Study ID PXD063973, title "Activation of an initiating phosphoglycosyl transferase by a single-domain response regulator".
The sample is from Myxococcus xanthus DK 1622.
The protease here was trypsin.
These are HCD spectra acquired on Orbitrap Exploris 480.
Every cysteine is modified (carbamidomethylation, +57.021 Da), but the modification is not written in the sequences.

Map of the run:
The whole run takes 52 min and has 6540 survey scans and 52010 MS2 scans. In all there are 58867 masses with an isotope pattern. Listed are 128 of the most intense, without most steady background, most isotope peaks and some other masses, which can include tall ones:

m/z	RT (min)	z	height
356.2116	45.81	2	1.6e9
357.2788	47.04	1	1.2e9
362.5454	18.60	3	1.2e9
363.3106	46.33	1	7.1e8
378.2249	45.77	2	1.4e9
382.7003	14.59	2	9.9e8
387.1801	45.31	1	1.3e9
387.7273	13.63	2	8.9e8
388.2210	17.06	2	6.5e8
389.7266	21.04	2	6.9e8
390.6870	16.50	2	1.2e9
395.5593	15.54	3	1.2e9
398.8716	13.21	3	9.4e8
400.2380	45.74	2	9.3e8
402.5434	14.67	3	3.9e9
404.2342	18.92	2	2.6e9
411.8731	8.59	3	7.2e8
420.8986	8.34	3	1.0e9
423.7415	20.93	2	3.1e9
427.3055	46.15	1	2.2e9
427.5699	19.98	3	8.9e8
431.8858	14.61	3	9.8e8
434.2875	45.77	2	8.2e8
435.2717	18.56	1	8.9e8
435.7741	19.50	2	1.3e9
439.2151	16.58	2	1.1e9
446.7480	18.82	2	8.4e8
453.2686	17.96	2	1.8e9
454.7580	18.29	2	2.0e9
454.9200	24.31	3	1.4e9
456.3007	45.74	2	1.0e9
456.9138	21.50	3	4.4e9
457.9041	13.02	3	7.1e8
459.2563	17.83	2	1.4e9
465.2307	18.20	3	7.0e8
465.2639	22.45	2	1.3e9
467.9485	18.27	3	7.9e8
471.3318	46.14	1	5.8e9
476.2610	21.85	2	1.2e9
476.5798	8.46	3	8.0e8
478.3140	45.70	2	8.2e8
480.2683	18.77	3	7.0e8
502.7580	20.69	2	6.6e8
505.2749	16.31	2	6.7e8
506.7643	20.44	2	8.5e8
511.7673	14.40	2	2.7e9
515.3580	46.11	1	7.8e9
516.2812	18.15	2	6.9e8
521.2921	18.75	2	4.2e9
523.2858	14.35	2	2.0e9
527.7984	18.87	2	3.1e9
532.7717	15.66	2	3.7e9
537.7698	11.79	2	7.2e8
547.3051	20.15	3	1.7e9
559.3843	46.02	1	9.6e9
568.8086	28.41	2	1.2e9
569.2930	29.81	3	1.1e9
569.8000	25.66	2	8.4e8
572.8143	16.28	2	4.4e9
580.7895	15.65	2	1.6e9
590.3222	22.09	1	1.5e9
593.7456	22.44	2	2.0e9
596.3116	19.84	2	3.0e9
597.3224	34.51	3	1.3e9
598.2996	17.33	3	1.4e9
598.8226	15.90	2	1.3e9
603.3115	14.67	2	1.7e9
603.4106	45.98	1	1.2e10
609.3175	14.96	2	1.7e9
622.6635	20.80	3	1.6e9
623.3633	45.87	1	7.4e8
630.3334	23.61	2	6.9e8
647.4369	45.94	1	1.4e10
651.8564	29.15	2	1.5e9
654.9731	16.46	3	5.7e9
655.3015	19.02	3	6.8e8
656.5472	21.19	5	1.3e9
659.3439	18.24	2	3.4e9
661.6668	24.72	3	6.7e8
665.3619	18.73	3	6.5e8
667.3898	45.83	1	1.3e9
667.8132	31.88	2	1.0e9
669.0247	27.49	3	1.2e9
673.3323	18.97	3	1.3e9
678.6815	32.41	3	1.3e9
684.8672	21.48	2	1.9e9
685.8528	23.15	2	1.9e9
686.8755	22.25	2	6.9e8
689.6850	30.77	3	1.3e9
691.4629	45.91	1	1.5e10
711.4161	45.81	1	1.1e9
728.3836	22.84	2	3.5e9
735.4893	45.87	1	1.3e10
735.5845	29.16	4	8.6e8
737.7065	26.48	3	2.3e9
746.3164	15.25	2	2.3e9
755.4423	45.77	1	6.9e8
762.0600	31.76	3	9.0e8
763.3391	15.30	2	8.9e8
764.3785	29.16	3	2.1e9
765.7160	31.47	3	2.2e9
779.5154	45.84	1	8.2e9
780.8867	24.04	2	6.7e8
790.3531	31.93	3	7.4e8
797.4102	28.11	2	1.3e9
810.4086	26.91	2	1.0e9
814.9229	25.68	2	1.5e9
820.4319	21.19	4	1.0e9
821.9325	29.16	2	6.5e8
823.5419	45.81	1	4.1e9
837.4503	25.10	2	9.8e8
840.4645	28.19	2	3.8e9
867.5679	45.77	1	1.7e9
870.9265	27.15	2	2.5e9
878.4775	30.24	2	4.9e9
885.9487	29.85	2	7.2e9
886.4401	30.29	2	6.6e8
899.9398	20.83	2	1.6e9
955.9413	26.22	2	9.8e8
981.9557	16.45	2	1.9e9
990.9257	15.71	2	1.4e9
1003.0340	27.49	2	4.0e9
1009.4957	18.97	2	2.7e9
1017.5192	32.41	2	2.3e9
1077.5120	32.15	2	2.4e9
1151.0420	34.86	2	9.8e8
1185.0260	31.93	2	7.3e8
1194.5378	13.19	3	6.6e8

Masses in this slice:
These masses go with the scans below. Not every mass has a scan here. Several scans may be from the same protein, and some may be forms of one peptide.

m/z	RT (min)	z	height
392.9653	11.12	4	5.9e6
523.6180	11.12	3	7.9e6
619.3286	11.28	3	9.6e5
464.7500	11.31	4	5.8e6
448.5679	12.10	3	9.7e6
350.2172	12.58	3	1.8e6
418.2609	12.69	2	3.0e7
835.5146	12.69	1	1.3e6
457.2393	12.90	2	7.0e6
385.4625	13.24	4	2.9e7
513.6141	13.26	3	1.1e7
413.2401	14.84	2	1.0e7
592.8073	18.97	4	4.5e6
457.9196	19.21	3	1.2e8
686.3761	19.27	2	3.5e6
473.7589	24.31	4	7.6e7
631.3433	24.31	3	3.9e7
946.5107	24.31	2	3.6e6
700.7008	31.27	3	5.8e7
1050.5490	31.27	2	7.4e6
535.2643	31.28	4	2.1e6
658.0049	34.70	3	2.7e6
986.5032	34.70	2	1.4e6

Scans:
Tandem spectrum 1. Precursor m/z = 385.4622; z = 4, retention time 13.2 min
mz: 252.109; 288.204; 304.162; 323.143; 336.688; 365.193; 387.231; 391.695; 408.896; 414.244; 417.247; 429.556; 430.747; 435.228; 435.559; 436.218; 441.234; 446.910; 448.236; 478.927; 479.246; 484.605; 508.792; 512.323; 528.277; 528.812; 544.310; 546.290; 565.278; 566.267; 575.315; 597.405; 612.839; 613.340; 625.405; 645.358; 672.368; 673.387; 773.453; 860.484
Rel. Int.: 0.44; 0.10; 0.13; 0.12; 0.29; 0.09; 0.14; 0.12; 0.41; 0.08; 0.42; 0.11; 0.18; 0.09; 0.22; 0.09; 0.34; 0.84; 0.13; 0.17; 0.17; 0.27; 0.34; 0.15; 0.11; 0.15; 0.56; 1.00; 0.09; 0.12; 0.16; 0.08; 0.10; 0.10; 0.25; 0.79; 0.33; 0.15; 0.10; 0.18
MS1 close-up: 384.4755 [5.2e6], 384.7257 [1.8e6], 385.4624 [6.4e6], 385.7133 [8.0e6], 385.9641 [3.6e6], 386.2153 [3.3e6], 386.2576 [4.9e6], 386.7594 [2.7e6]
Interpretation: SLNHAGVSKVEIER
P(correct): 99%
Protein: Small ribosomal subunit protein uS3 (rpsC, Q1D769)
Matched peaks: NH internal 252.109, y2 304.162, LNH internal 365.193, y6^2+ 387.231, y11^3+ 408.896, y3 417.247, y7^2+ 430.747, y12^3+ 446.910, y13^3+ 484.605, y9^2+ 508.792, y4-H2O 528.277, y10^2+ 544.310, y4 546.290, y11^2+ 612.839, y11^2+ M+1 613.340, y5 645.358, y6 773.453, y7 860.484

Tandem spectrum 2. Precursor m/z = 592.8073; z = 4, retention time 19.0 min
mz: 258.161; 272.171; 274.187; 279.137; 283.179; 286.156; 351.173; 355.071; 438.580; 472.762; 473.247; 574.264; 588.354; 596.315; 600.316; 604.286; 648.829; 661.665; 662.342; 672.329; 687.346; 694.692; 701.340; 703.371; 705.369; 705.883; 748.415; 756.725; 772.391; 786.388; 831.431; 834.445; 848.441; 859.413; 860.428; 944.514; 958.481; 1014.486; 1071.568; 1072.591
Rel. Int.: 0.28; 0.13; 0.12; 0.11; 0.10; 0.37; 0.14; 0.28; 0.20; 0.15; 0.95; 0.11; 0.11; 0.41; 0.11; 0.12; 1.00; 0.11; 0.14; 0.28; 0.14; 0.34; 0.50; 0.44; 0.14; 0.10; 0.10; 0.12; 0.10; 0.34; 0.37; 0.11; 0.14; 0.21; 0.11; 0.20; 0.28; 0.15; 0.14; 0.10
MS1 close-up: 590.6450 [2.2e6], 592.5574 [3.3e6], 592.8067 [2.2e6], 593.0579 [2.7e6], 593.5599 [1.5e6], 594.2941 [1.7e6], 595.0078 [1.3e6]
Interpretation: VWVCKGEVLPGKGGQAPMPSNR via the M+1 peak
P(correct): 99%
Protein: Small ribosomal subunit protein uS3 (rpsC, Q1D769)
Matched peaks: a2 258.161, PGK internal 283.179, b2 286.156, y6^2+ 351.173, y4 473.247, y5 604.286, y13^2+ 648.829, y19^3+ 661.665, y20^3+ 694.692, y6 701.340, y14^2+ 705.369, b13^2+ 705.883, y21^3+ 756.725, b7 859.413, b8 958.481, y10 1014.486, b9 1071.568

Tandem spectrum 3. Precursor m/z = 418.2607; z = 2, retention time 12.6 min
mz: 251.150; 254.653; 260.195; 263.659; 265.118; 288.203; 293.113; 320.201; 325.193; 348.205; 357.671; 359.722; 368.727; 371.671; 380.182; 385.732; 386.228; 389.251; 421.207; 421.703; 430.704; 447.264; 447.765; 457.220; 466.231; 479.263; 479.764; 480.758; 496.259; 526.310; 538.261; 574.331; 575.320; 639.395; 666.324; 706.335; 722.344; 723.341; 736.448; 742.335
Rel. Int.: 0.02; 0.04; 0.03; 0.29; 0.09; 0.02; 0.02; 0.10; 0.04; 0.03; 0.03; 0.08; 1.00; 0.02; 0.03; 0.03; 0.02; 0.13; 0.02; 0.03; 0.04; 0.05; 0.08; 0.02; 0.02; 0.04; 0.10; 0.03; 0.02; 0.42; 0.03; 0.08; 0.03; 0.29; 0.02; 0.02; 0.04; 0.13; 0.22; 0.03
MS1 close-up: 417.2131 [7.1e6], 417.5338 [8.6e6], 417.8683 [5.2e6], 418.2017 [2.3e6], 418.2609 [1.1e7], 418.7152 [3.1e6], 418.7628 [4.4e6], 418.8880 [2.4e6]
Interpretation: VPLHTLR
P(correct): 99%
Protein: Small ribosomal subunit protein uS3 (rpsC, Q1D769)
Matched peaks: LH internal 251.150, y4-H2O^2+ 254.653, y4^2+ 263.659, y2 288.203, y5^2+ 320.201, PLH internal 348.205, y6-H2O^2+ 359.722, y6^2+ 368.727, y3 389.251, y4 526.310, y5 639.395, y6 736.448

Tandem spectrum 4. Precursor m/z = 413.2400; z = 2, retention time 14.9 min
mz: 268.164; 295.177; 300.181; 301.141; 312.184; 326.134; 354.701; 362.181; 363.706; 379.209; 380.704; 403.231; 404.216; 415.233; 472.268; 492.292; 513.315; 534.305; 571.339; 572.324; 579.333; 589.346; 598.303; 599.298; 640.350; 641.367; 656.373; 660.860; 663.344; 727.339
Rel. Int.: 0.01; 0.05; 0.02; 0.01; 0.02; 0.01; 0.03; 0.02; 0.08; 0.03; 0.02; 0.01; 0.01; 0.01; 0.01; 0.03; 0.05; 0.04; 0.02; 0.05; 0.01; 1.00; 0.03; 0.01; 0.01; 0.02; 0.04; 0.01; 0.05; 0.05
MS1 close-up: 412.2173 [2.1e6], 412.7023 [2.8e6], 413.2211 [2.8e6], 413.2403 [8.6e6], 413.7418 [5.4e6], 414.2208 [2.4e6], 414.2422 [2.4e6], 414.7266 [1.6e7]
Interpretation: VHPIGFR
P(correct): 99%
Protein: Small ribosomal subunit protein uS3 (rpsC, Q1D769)
Matched peaks: PIG internal 268.164, y5^2+ 295.177, y3-NH3 362.181, y6^2+ 363.706, y3 379.209, PIGF internal 415.233, y4 492.292, y5-NH3 572.324, y5 589.346

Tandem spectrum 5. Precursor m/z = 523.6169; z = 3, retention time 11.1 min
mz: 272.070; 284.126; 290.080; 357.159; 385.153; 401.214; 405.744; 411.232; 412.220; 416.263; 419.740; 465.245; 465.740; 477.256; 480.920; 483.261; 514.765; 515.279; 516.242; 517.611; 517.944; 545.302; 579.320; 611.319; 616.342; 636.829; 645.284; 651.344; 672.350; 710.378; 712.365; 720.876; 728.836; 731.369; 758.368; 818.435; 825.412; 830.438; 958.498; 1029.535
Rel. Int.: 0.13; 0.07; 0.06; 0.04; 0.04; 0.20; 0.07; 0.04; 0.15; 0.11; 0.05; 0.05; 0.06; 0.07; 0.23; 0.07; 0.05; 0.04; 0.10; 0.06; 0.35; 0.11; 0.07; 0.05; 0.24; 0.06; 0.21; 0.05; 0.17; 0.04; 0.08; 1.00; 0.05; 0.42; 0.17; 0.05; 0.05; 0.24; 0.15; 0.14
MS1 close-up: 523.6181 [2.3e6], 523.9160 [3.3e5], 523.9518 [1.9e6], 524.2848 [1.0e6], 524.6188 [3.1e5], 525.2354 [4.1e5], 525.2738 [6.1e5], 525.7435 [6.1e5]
Interpretation: KPADKAQVDAELQR
P(correct): 99%
Protein: 1,4-alpha-glucan branching enzyme GlgB (glgB, Q1D654)
Matched peaks: PAD internal 284.126, b8-NH3^2+ 411.232, b4 412.220, y3 416.263, b8^2+ 419.740, b9^2+ 477.256, y13^3+ 480.920, precursor-H2O^3+ 517.611, precursor-NH3^3+ 517.944, y4 545.302, y10^2+ 579.320, PADKAQ internal 611.319, y5 616.342, y11^2+ 636.829, y12^2+ 672.350, y13-NH3^2+ 712.365, y13^2+ 720.876, y6 731.369, y7 830.438, y8 958.498, y9 1029.535
Likely interfering peptide: ECIEDPER, 2+, precursor 524.22. Ions: b2 290.080, y3 401.214, y4 516.242, y5 645.284, y6 758.368

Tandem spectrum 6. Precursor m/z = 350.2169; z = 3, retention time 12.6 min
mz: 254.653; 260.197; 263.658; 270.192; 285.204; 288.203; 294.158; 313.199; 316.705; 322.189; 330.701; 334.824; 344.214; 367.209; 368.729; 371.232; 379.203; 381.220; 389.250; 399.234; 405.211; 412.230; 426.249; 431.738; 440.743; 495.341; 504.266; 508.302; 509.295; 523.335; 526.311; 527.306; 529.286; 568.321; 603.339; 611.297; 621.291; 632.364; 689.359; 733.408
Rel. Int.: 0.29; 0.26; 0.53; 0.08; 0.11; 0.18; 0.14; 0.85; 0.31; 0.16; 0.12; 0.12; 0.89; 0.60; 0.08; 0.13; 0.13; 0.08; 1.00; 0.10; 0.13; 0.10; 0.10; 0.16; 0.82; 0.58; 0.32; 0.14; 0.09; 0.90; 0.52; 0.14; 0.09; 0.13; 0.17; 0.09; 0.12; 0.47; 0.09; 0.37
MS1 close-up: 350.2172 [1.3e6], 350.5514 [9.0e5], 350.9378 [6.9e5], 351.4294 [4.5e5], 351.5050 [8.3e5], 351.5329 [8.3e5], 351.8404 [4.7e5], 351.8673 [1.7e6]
Against scan 3, the neutral mass is about 213.12 Da heavier. Shared peaks include scan 3's y2, y3, y4, y4^2+ and y6^2+.
Interpretation: GRVPLHTLR
P(correct): 95%
Protein: Small ribosomal subunit protein uS3 (rpsC, Q1D769)
Matched peaks: y4-H2O^2+ 254.653, y4^2+ 263.658, y2-H2O 270.192, a3 285.204, y2 288.203, b3 313.199, b6-NH3^2+ 322.189, b6^2+ 330.701, precursor-H2O^3+ 344.214, y6^2+ 368.729, b7^2+ 381.220, y3 389.250, a5 495.341, y4-H2O 508.302, b5 523.335, y4 526.311

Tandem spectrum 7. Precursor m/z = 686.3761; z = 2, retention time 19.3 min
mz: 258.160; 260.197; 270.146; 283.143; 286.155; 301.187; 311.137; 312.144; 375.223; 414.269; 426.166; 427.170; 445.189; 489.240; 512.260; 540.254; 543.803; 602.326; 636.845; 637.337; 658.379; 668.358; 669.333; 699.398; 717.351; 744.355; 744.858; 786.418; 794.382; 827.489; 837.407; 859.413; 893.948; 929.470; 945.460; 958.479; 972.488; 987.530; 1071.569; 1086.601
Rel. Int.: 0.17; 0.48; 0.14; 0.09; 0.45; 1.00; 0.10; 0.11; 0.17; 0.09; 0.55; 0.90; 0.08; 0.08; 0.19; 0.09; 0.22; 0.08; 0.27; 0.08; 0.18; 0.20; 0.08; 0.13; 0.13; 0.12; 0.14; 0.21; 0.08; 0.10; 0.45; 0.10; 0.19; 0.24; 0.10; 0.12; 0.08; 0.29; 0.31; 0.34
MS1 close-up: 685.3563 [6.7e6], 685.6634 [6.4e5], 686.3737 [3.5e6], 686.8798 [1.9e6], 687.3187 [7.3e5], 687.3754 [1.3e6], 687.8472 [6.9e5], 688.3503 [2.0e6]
Interpretation: VWVCKGEVLPGK
P(correct): 99%
Protein: Small ribosomal subunit protein uS3 (rpsC, Q1D769)
Matched peaks: a2 258.160, b2 286.155, y3 301.187, y4 414.269, y10^2+ 543.803, y11^2+ 636.845, y7 699.398, y8 827.489, b7 859.413, b8 958.479, y9 987.530, b9 1071.569, y10 1086.601

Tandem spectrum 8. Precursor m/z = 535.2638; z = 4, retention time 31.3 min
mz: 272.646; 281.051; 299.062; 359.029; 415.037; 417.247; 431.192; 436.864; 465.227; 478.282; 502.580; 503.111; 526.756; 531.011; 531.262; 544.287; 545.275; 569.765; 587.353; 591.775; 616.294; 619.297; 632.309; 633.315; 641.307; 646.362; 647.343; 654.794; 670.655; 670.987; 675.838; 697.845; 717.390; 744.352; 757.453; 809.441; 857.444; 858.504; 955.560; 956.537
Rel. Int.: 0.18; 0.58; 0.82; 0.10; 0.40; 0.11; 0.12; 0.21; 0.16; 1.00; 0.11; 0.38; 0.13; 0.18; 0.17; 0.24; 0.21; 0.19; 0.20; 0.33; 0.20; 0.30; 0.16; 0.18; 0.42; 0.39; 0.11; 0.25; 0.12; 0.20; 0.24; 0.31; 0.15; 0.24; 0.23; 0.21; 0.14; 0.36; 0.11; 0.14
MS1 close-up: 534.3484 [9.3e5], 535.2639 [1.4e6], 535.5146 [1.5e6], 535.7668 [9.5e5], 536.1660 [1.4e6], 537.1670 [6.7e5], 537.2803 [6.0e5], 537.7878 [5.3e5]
Interpretation: KAETDAQLVAENIATQLER, carrying a calcium ion in place of two protons (+37.947 Da) at an undetermined site
P(correct): 40%
Protein: Small ribosomal subunit protein uS3 (rpsC, Q1D769), if the peptide is right
Matched peaks: y3 417.247, precursor-NH3^4+ 531.011, precursor-NH3^4+ M+1 531.262, y10^2+ 591.775, b6 616.294, y11-H2O^2+ 632.309, y11^2+ 641.307, y5 646.362, b12^2+ 654.794, y12^2+ 697.845, y6 717.390, b7 744.352, b8 857.444

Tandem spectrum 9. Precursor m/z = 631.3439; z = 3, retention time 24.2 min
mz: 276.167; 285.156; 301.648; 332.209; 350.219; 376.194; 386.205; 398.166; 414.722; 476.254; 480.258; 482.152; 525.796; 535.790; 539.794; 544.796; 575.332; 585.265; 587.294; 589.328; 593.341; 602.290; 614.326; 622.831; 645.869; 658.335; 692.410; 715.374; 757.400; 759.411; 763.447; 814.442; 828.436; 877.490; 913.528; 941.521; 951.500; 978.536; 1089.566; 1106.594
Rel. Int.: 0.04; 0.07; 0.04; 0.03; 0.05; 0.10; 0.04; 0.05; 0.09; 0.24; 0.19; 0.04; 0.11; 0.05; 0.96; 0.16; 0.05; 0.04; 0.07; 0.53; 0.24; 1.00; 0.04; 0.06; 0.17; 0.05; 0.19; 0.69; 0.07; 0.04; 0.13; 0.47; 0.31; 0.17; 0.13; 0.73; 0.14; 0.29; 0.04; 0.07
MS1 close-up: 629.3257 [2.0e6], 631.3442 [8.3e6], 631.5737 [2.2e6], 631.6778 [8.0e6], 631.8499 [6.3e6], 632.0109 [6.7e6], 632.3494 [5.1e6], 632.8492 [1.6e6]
Interpretation: AFRPDAVAIHVLPESGGR
P(correct): 99%
Protein: 1,4-alpha-glucan branching enzyme GlgB (glgB, Q1D654)
Matched peaks: y6^2+ 301.648, IHV internal 350.219, y4 376.194, b8^2+ 414.722, y9^2+ 476.254, b10^2+ 539.794, y6-NH3 585.265, b5 587.294, b11^2+ 589.328, y6 602.290, b12^2+ 645.869, b6 658.335, y7 715.374, b7 757.400, y15^2+ 759.411, y8 814.442, b8 828.436, a9 913.528, b9 941.521, y9 951.500

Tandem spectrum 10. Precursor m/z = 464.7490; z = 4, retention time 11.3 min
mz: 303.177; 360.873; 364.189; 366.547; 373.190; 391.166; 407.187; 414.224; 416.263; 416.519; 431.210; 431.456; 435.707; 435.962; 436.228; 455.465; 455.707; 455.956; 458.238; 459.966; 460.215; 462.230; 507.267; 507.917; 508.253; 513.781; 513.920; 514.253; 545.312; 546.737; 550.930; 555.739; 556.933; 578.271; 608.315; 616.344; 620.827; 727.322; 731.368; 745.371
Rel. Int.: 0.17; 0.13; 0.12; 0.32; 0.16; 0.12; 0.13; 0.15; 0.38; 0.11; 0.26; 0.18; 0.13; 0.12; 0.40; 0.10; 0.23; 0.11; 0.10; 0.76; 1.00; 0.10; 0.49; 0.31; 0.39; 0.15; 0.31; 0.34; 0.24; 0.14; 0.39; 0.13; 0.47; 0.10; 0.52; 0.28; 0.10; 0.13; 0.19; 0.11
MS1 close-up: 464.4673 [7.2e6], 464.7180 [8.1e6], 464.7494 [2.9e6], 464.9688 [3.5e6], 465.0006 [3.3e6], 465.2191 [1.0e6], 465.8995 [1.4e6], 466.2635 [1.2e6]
Compared with scan 5, the neutral mass is about 287.14 Da heavier. Shared peaks include that scan's y3, y4, y5 and y6. Shifted by that mass, divided by the ion's charge: scan 5's b9^2+ to 620.827 (b11^2+ here).
Interpretation: MRKPADKAQVDAELQR
P(correct): 90%
Protein: 1,4-alpha-glucan branching enzyme GlgB (glgB, Q1D654)
Matched peaks: y2 303.177, y3 416.263, b9^2+ 513.781, y4 545.312, y5 616.344, b11^2+ 620.827, y6 731.368
Likely interfering peptide: DAEHRGDEVTHTAFNR, 4+, precursor 464.47. Ions: y3 436.228, y4 507.267, y5 608.315, y6 745.371

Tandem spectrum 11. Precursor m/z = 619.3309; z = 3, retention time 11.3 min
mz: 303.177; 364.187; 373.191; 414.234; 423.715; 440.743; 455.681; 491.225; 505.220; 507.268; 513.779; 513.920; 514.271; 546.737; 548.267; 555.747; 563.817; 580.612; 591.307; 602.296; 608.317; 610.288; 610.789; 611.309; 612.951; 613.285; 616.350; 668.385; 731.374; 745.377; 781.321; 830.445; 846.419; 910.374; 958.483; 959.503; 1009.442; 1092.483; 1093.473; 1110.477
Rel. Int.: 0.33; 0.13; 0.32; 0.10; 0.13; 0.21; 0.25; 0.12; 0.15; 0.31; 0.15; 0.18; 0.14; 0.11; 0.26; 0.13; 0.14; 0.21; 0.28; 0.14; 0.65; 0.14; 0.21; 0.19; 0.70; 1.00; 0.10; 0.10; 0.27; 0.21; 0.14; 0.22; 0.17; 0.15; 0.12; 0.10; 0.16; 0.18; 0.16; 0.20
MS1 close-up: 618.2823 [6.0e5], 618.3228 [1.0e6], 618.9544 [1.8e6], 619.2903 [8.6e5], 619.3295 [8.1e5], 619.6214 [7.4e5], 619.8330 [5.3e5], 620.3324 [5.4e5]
The same neutral mass as scan 10, at another charge and at about the same time. Recurring here: that scan's b9^2+, y2, y5 and y6.
Interpretation: MRKPADKAQVDAELQR
P(correct): 90%
Protein: 1,4-alpha-glucan branching enzyme GlgB (glgB, Q1D654)
Matched peaks: y2 303.177, b7^2+ 414.234, b8-H2O^2+ 440.743, b9^2+ 513.779, y5 616.350, y6 731.374, y7 830.445, y8 958.483
Likely interfering peptide: DAEHRGDEVTHTAFNR, 3+, precursor 618.95. Ions: y4 507.268, y5 608.317, y6 745.377, b8 910.374, b9 1009.442

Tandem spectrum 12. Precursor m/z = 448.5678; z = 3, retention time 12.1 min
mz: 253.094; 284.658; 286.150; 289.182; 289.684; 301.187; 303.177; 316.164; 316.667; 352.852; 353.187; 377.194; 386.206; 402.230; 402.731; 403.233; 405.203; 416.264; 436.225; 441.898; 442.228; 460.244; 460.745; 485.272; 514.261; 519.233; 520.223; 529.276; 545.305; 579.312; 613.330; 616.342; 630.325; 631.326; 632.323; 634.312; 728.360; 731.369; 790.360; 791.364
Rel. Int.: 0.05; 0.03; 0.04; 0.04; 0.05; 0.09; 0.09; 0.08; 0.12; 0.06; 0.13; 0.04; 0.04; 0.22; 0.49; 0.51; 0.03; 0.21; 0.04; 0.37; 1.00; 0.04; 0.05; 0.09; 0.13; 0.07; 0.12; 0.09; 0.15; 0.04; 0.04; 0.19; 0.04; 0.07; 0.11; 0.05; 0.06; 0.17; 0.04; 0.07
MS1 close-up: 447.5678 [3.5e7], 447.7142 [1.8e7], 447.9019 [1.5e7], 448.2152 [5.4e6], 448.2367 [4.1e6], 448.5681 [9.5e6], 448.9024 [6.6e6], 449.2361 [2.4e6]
Relative to scan 5, the neutral mass is about 225.15 Da lighter. Recurring here: that scan's y3, y4, y5, y6 and y10^2+.
Interpretation: ADKAQVDAELQR
P(correct): 99%
Protein: 1,4-alpha-glucan branching enzyme GlgB (glgB, Q1D654)
Matched peaks: y2-NH3 286.150, y2 303.177, b4 386.206, y3 416.264, AELQ internal 442.228, b5 514.261, y4 545.305, y10^2+ 579.312, b6 613.330, y5 616.342, b7 728.360, y6 731.369

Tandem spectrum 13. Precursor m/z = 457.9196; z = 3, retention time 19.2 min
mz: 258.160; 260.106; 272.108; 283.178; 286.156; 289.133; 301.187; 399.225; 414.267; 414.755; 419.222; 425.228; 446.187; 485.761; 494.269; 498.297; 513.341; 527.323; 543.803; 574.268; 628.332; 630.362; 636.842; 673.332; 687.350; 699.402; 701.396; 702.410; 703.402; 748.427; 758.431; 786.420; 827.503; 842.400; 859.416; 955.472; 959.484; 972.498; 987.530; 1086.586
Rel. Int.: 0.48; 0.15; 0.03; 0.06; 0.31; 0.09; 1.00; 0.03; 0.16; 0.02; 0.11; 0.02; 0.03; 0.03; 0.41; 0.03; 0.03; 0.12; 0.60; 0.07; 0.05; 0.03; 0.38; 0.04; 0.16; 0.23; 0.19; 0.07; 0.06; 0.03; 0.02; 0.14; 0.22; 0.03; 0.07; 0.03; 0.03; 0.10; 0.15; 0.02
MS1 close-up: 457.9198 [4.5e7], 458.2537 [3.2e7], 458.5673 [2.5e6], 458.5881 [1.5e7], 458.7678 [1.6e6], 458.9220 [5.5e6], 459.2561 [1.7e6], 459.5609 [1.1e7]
The same neutral mass as scan 7, at another charge and at about the same time. The peaks in common include scan 7's y3, y4, y7, y8, y9, y10, y10^2+ and y11^2+.
Interpretation: VWVCKGEVLPGK
P(correct): 99%
Protein: Small ribosomal subunit protein uS3 (rpsC, Q1D769)
Matched peaks: a2 258.160, VC internal 260.106, y3-H2O 283.178, b2 286.156, CK internal 289.133, y3 301.187, GEVL internal 399.225, y4 414.267, WVC internal 446.187, y9-NH3^2+ 485.761, y9^2+ 494.269, y5 513.341, y10^2+ 543.803, y11-NH3^2+ 628.332, y11^2+ 636.842, y7 699.402, y8 827.503, b7 859.416, y9 987.530, y10 1086.586

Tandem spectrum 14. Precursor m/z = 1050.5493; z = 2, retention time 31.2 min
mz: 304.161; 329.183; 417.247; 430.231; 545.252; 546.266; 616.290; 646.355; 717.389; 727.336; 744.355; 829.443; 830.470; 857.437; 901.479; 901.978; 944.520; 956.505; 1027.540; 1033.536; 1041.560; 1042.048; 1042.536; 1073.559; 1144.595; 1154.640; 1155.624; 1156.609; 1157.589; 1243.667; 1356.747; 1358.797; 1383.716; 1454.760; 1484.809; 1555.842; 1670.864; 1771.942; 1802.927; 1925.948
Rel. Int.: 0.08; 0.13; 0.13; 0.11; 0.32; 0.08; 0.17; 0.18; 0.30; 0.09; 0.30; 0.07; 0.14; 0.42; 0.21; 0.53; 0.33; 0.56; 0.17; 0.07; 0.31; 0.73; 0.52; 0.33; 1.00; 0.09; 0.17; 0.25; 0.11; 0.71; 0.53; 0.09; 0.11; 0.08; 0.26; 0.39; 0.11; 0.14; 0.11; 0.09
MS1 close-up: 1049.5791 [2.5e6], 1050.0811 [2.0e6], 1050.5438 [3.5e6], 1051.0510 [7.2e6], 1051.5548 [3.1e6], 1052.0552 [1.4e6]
Interpretation: KAETDAQLVAENIATQLER
P(correct): 99%
Protein: Small ribosomal subunit protein uS3 (rpsC, Q1D769)
Matched peaks: y2 304.161, b3 329.183, y3 417.247, b4 430.231, b5 545.252, b6 616.290, y5 646.355, y6 717.389, b7-NH3 727.336, b7 744.355, a8 829.443, y7 830.470, b8 857.437, y8 944.520, b9 956.505, b10 1027.540, precursor-H2O^2+ 1041.560, precursor-NH3^2+ 1042.048, y9 1073.559, y10 1144.595, y11 1243.667, y12 1356.747, b13 1383.716, b14 1454.760, y13 1484.809, y14 1555.842, y15 1670.864, y16 1771.942

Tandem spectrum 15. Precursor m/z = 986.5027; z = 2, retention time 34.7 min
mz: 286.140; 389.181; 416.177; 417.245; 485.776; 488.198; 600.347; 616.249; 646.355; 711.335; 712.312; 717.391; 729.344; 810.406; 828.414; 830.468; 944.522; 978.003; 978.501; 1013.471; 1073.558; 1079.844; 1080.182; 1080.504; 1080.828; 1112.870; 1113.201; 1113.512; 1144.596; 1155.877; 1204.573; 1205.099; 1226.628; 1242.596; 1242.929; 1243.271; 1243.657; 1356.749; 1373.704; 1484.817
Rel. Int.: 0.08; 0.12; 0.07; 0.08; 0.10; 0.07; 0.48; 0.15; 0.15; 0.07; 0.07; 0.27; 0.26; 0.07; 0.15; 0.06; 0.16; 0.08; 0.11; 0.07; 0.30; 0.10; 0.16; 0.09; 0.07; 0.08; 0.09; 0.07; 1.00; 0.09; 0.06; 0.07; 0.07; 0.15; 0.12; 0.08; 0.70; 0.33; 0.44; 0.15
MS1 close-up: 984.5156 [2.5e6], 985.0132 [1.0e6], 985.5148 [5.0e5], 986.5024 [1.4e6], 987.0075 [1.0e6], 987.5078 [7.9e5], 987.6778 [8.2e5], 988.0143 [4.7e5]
Against scan 14, this peptide measures about 128.09 Da lighter. The peaks in common include scan 14's y6, y7, y8, y9, y10, y11, y12 and y13. Moved by the same mass: that scan's b6 to 488.198 (b5 here), b7 to 616.249 (b6 here), b8 to 729.344 (b7 here), b9 to 828.414 (b8 here).
Interpretation: AETDAQLVAENIATQLER
P(correct): 99%
Protein: Small ribosomal subunit protein uS3 (rpsC, Q1D769)
Matched peaks: TDAQ internal 416.177, y3 417.245, b5 488.198, b6 616.249, y5 646.355, b7-H2O 711.335, b7-NH3 712.312, y6 717.391, b7 729.344, b8-H2O 810.406, b8 828.414, y7 830.468, y8 944.522, precursor-NH3^2+ 978.003, precursor-NH3^2+ M+1 978.501, y9 1073.558, y10 1144.596, y11-NH3 1226.628, y11 1243.657, y12 1356.749, y13 1484.817

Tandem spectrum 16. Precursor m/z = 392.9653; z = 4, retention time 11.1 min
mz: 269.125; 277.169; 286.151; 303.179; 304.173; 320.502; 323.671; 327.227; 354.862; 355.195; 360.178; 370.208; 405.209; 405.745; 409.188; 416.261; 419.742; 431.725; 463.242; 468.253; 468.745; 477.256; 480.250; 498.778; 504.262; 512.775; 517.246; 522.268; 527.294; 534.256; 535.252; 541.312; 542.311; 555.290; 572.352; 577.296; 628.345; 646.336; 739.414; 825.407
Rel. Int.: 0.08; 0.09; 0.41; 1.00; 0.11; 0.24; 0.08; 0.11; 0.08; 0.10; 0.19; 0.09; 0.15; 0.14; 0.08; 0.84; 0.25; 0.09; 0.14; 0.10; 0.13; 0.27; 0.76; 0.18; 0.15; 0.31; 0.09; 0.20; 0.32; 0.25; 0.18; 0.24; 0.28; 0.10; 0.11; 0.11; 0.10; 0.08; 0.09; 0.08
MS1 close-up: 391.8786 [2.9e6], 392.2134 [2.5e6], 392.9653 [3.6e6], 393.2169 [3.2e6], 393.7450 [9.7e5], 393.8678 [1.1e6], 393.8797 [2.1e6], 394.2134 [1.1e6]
The same neutral mass as scan 5, at another charge and at about the same time. Recurring here: scan 5's b8^2+, b9^2+ and y3.
Interpretation: KPADKAQVDAELQR
P(correct): 90%
Protein: 1,4-alpha-glucan branching enzyme GlgB (glgB, Q1D654)
Matched peaks: y2-NH3 286.151, y2 303.179, b7^2+ 370.208, y3 416.261, b8^2+ 419.742, b9-H2O^2+ 468.253, b9-NH3^2+ 468.745, b9^2+ 477.256, b10-NH3^2+ 504.262, b10^2+ 512.775, y4-H2O 527.294, b11^2+ 577.296, b7 739.414

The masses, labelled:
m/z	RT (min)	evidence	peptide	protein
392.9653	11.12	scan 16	KPADKAQVDAELQR	glgB
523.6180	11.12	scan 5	KPADKAQVDAELQR	glgB
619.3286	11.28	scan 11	MRKPADKAQVDAELQR	glgB
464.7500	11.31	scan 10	MRKPADKAQVDAELQR	glgB
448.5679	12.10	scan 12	ADKAQVDAELQR	glgB
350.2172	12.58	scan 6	GRVPLHTLR	rpsC
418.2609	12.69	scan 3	VPLHTLR	rpsC
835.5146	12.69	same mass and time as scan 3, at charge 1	VPLHTLR	rpsC
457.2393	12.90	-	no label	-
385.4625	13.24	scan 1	SLNHAGVSKVEIER	rpsC
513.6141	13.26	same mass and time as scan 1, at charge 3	SLNHAGVSKVEIER	rpsC
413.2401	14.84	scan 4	VHPIGFR	rpsC
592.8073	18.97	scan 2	VWVCKGEVLPGKGGQAPMPSNR via the M+1 peak	rpsC
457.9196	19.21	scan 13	VWVCKGEVLPGK	rpsC
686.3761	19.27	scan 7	VWVCKGEVLPGK	rpsC
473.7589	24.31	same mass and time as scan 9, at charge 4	AFRPDAVAIHVLPESGGR	glgB
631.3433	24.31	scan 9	AFRPDAVAIHVLPESGGR	glgB
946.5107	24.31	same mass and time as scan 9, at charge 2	AFRPDAVAIHVLPESGGR	glgB
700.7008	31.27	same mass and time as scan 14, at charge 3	KAETDAQLVAENIATQLER	rpsC
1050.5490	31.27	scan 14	KAETDAQLVAENIATQLER	rpsC
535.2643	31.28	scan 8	KAETDAQLVAENIATQLER and a calcium ion in place of two protons (+37.947 Da), position not fixed by the fragments (only a guess)	rpsC, if the peptide is right
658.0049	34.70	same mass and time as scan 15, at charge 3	AETDAQLVAENIATQLER	rpsC
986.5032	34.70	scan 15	AETDAQLVAENIATQLER	rpsC

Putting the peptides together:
- Scans 1, 2, 3, 4, 6, 7, 13, 14 and 15: 8 peptides of Small ribosomal subunit protein uS3 (rpsC, Q1D769). These scans cover residues 5-11, 45-58, 107-125, 170-178 and 199-220 of its 220 residues. Scan 8 may belong here too.
- Scans 5, 9, 10, 11, 12 and 16: 4 peptides of 1,4-alpha-glucan branching enzyme GlgB (glgB, Q1D654). These scans cover residues 1-16 and 42-59 of its 734 residues.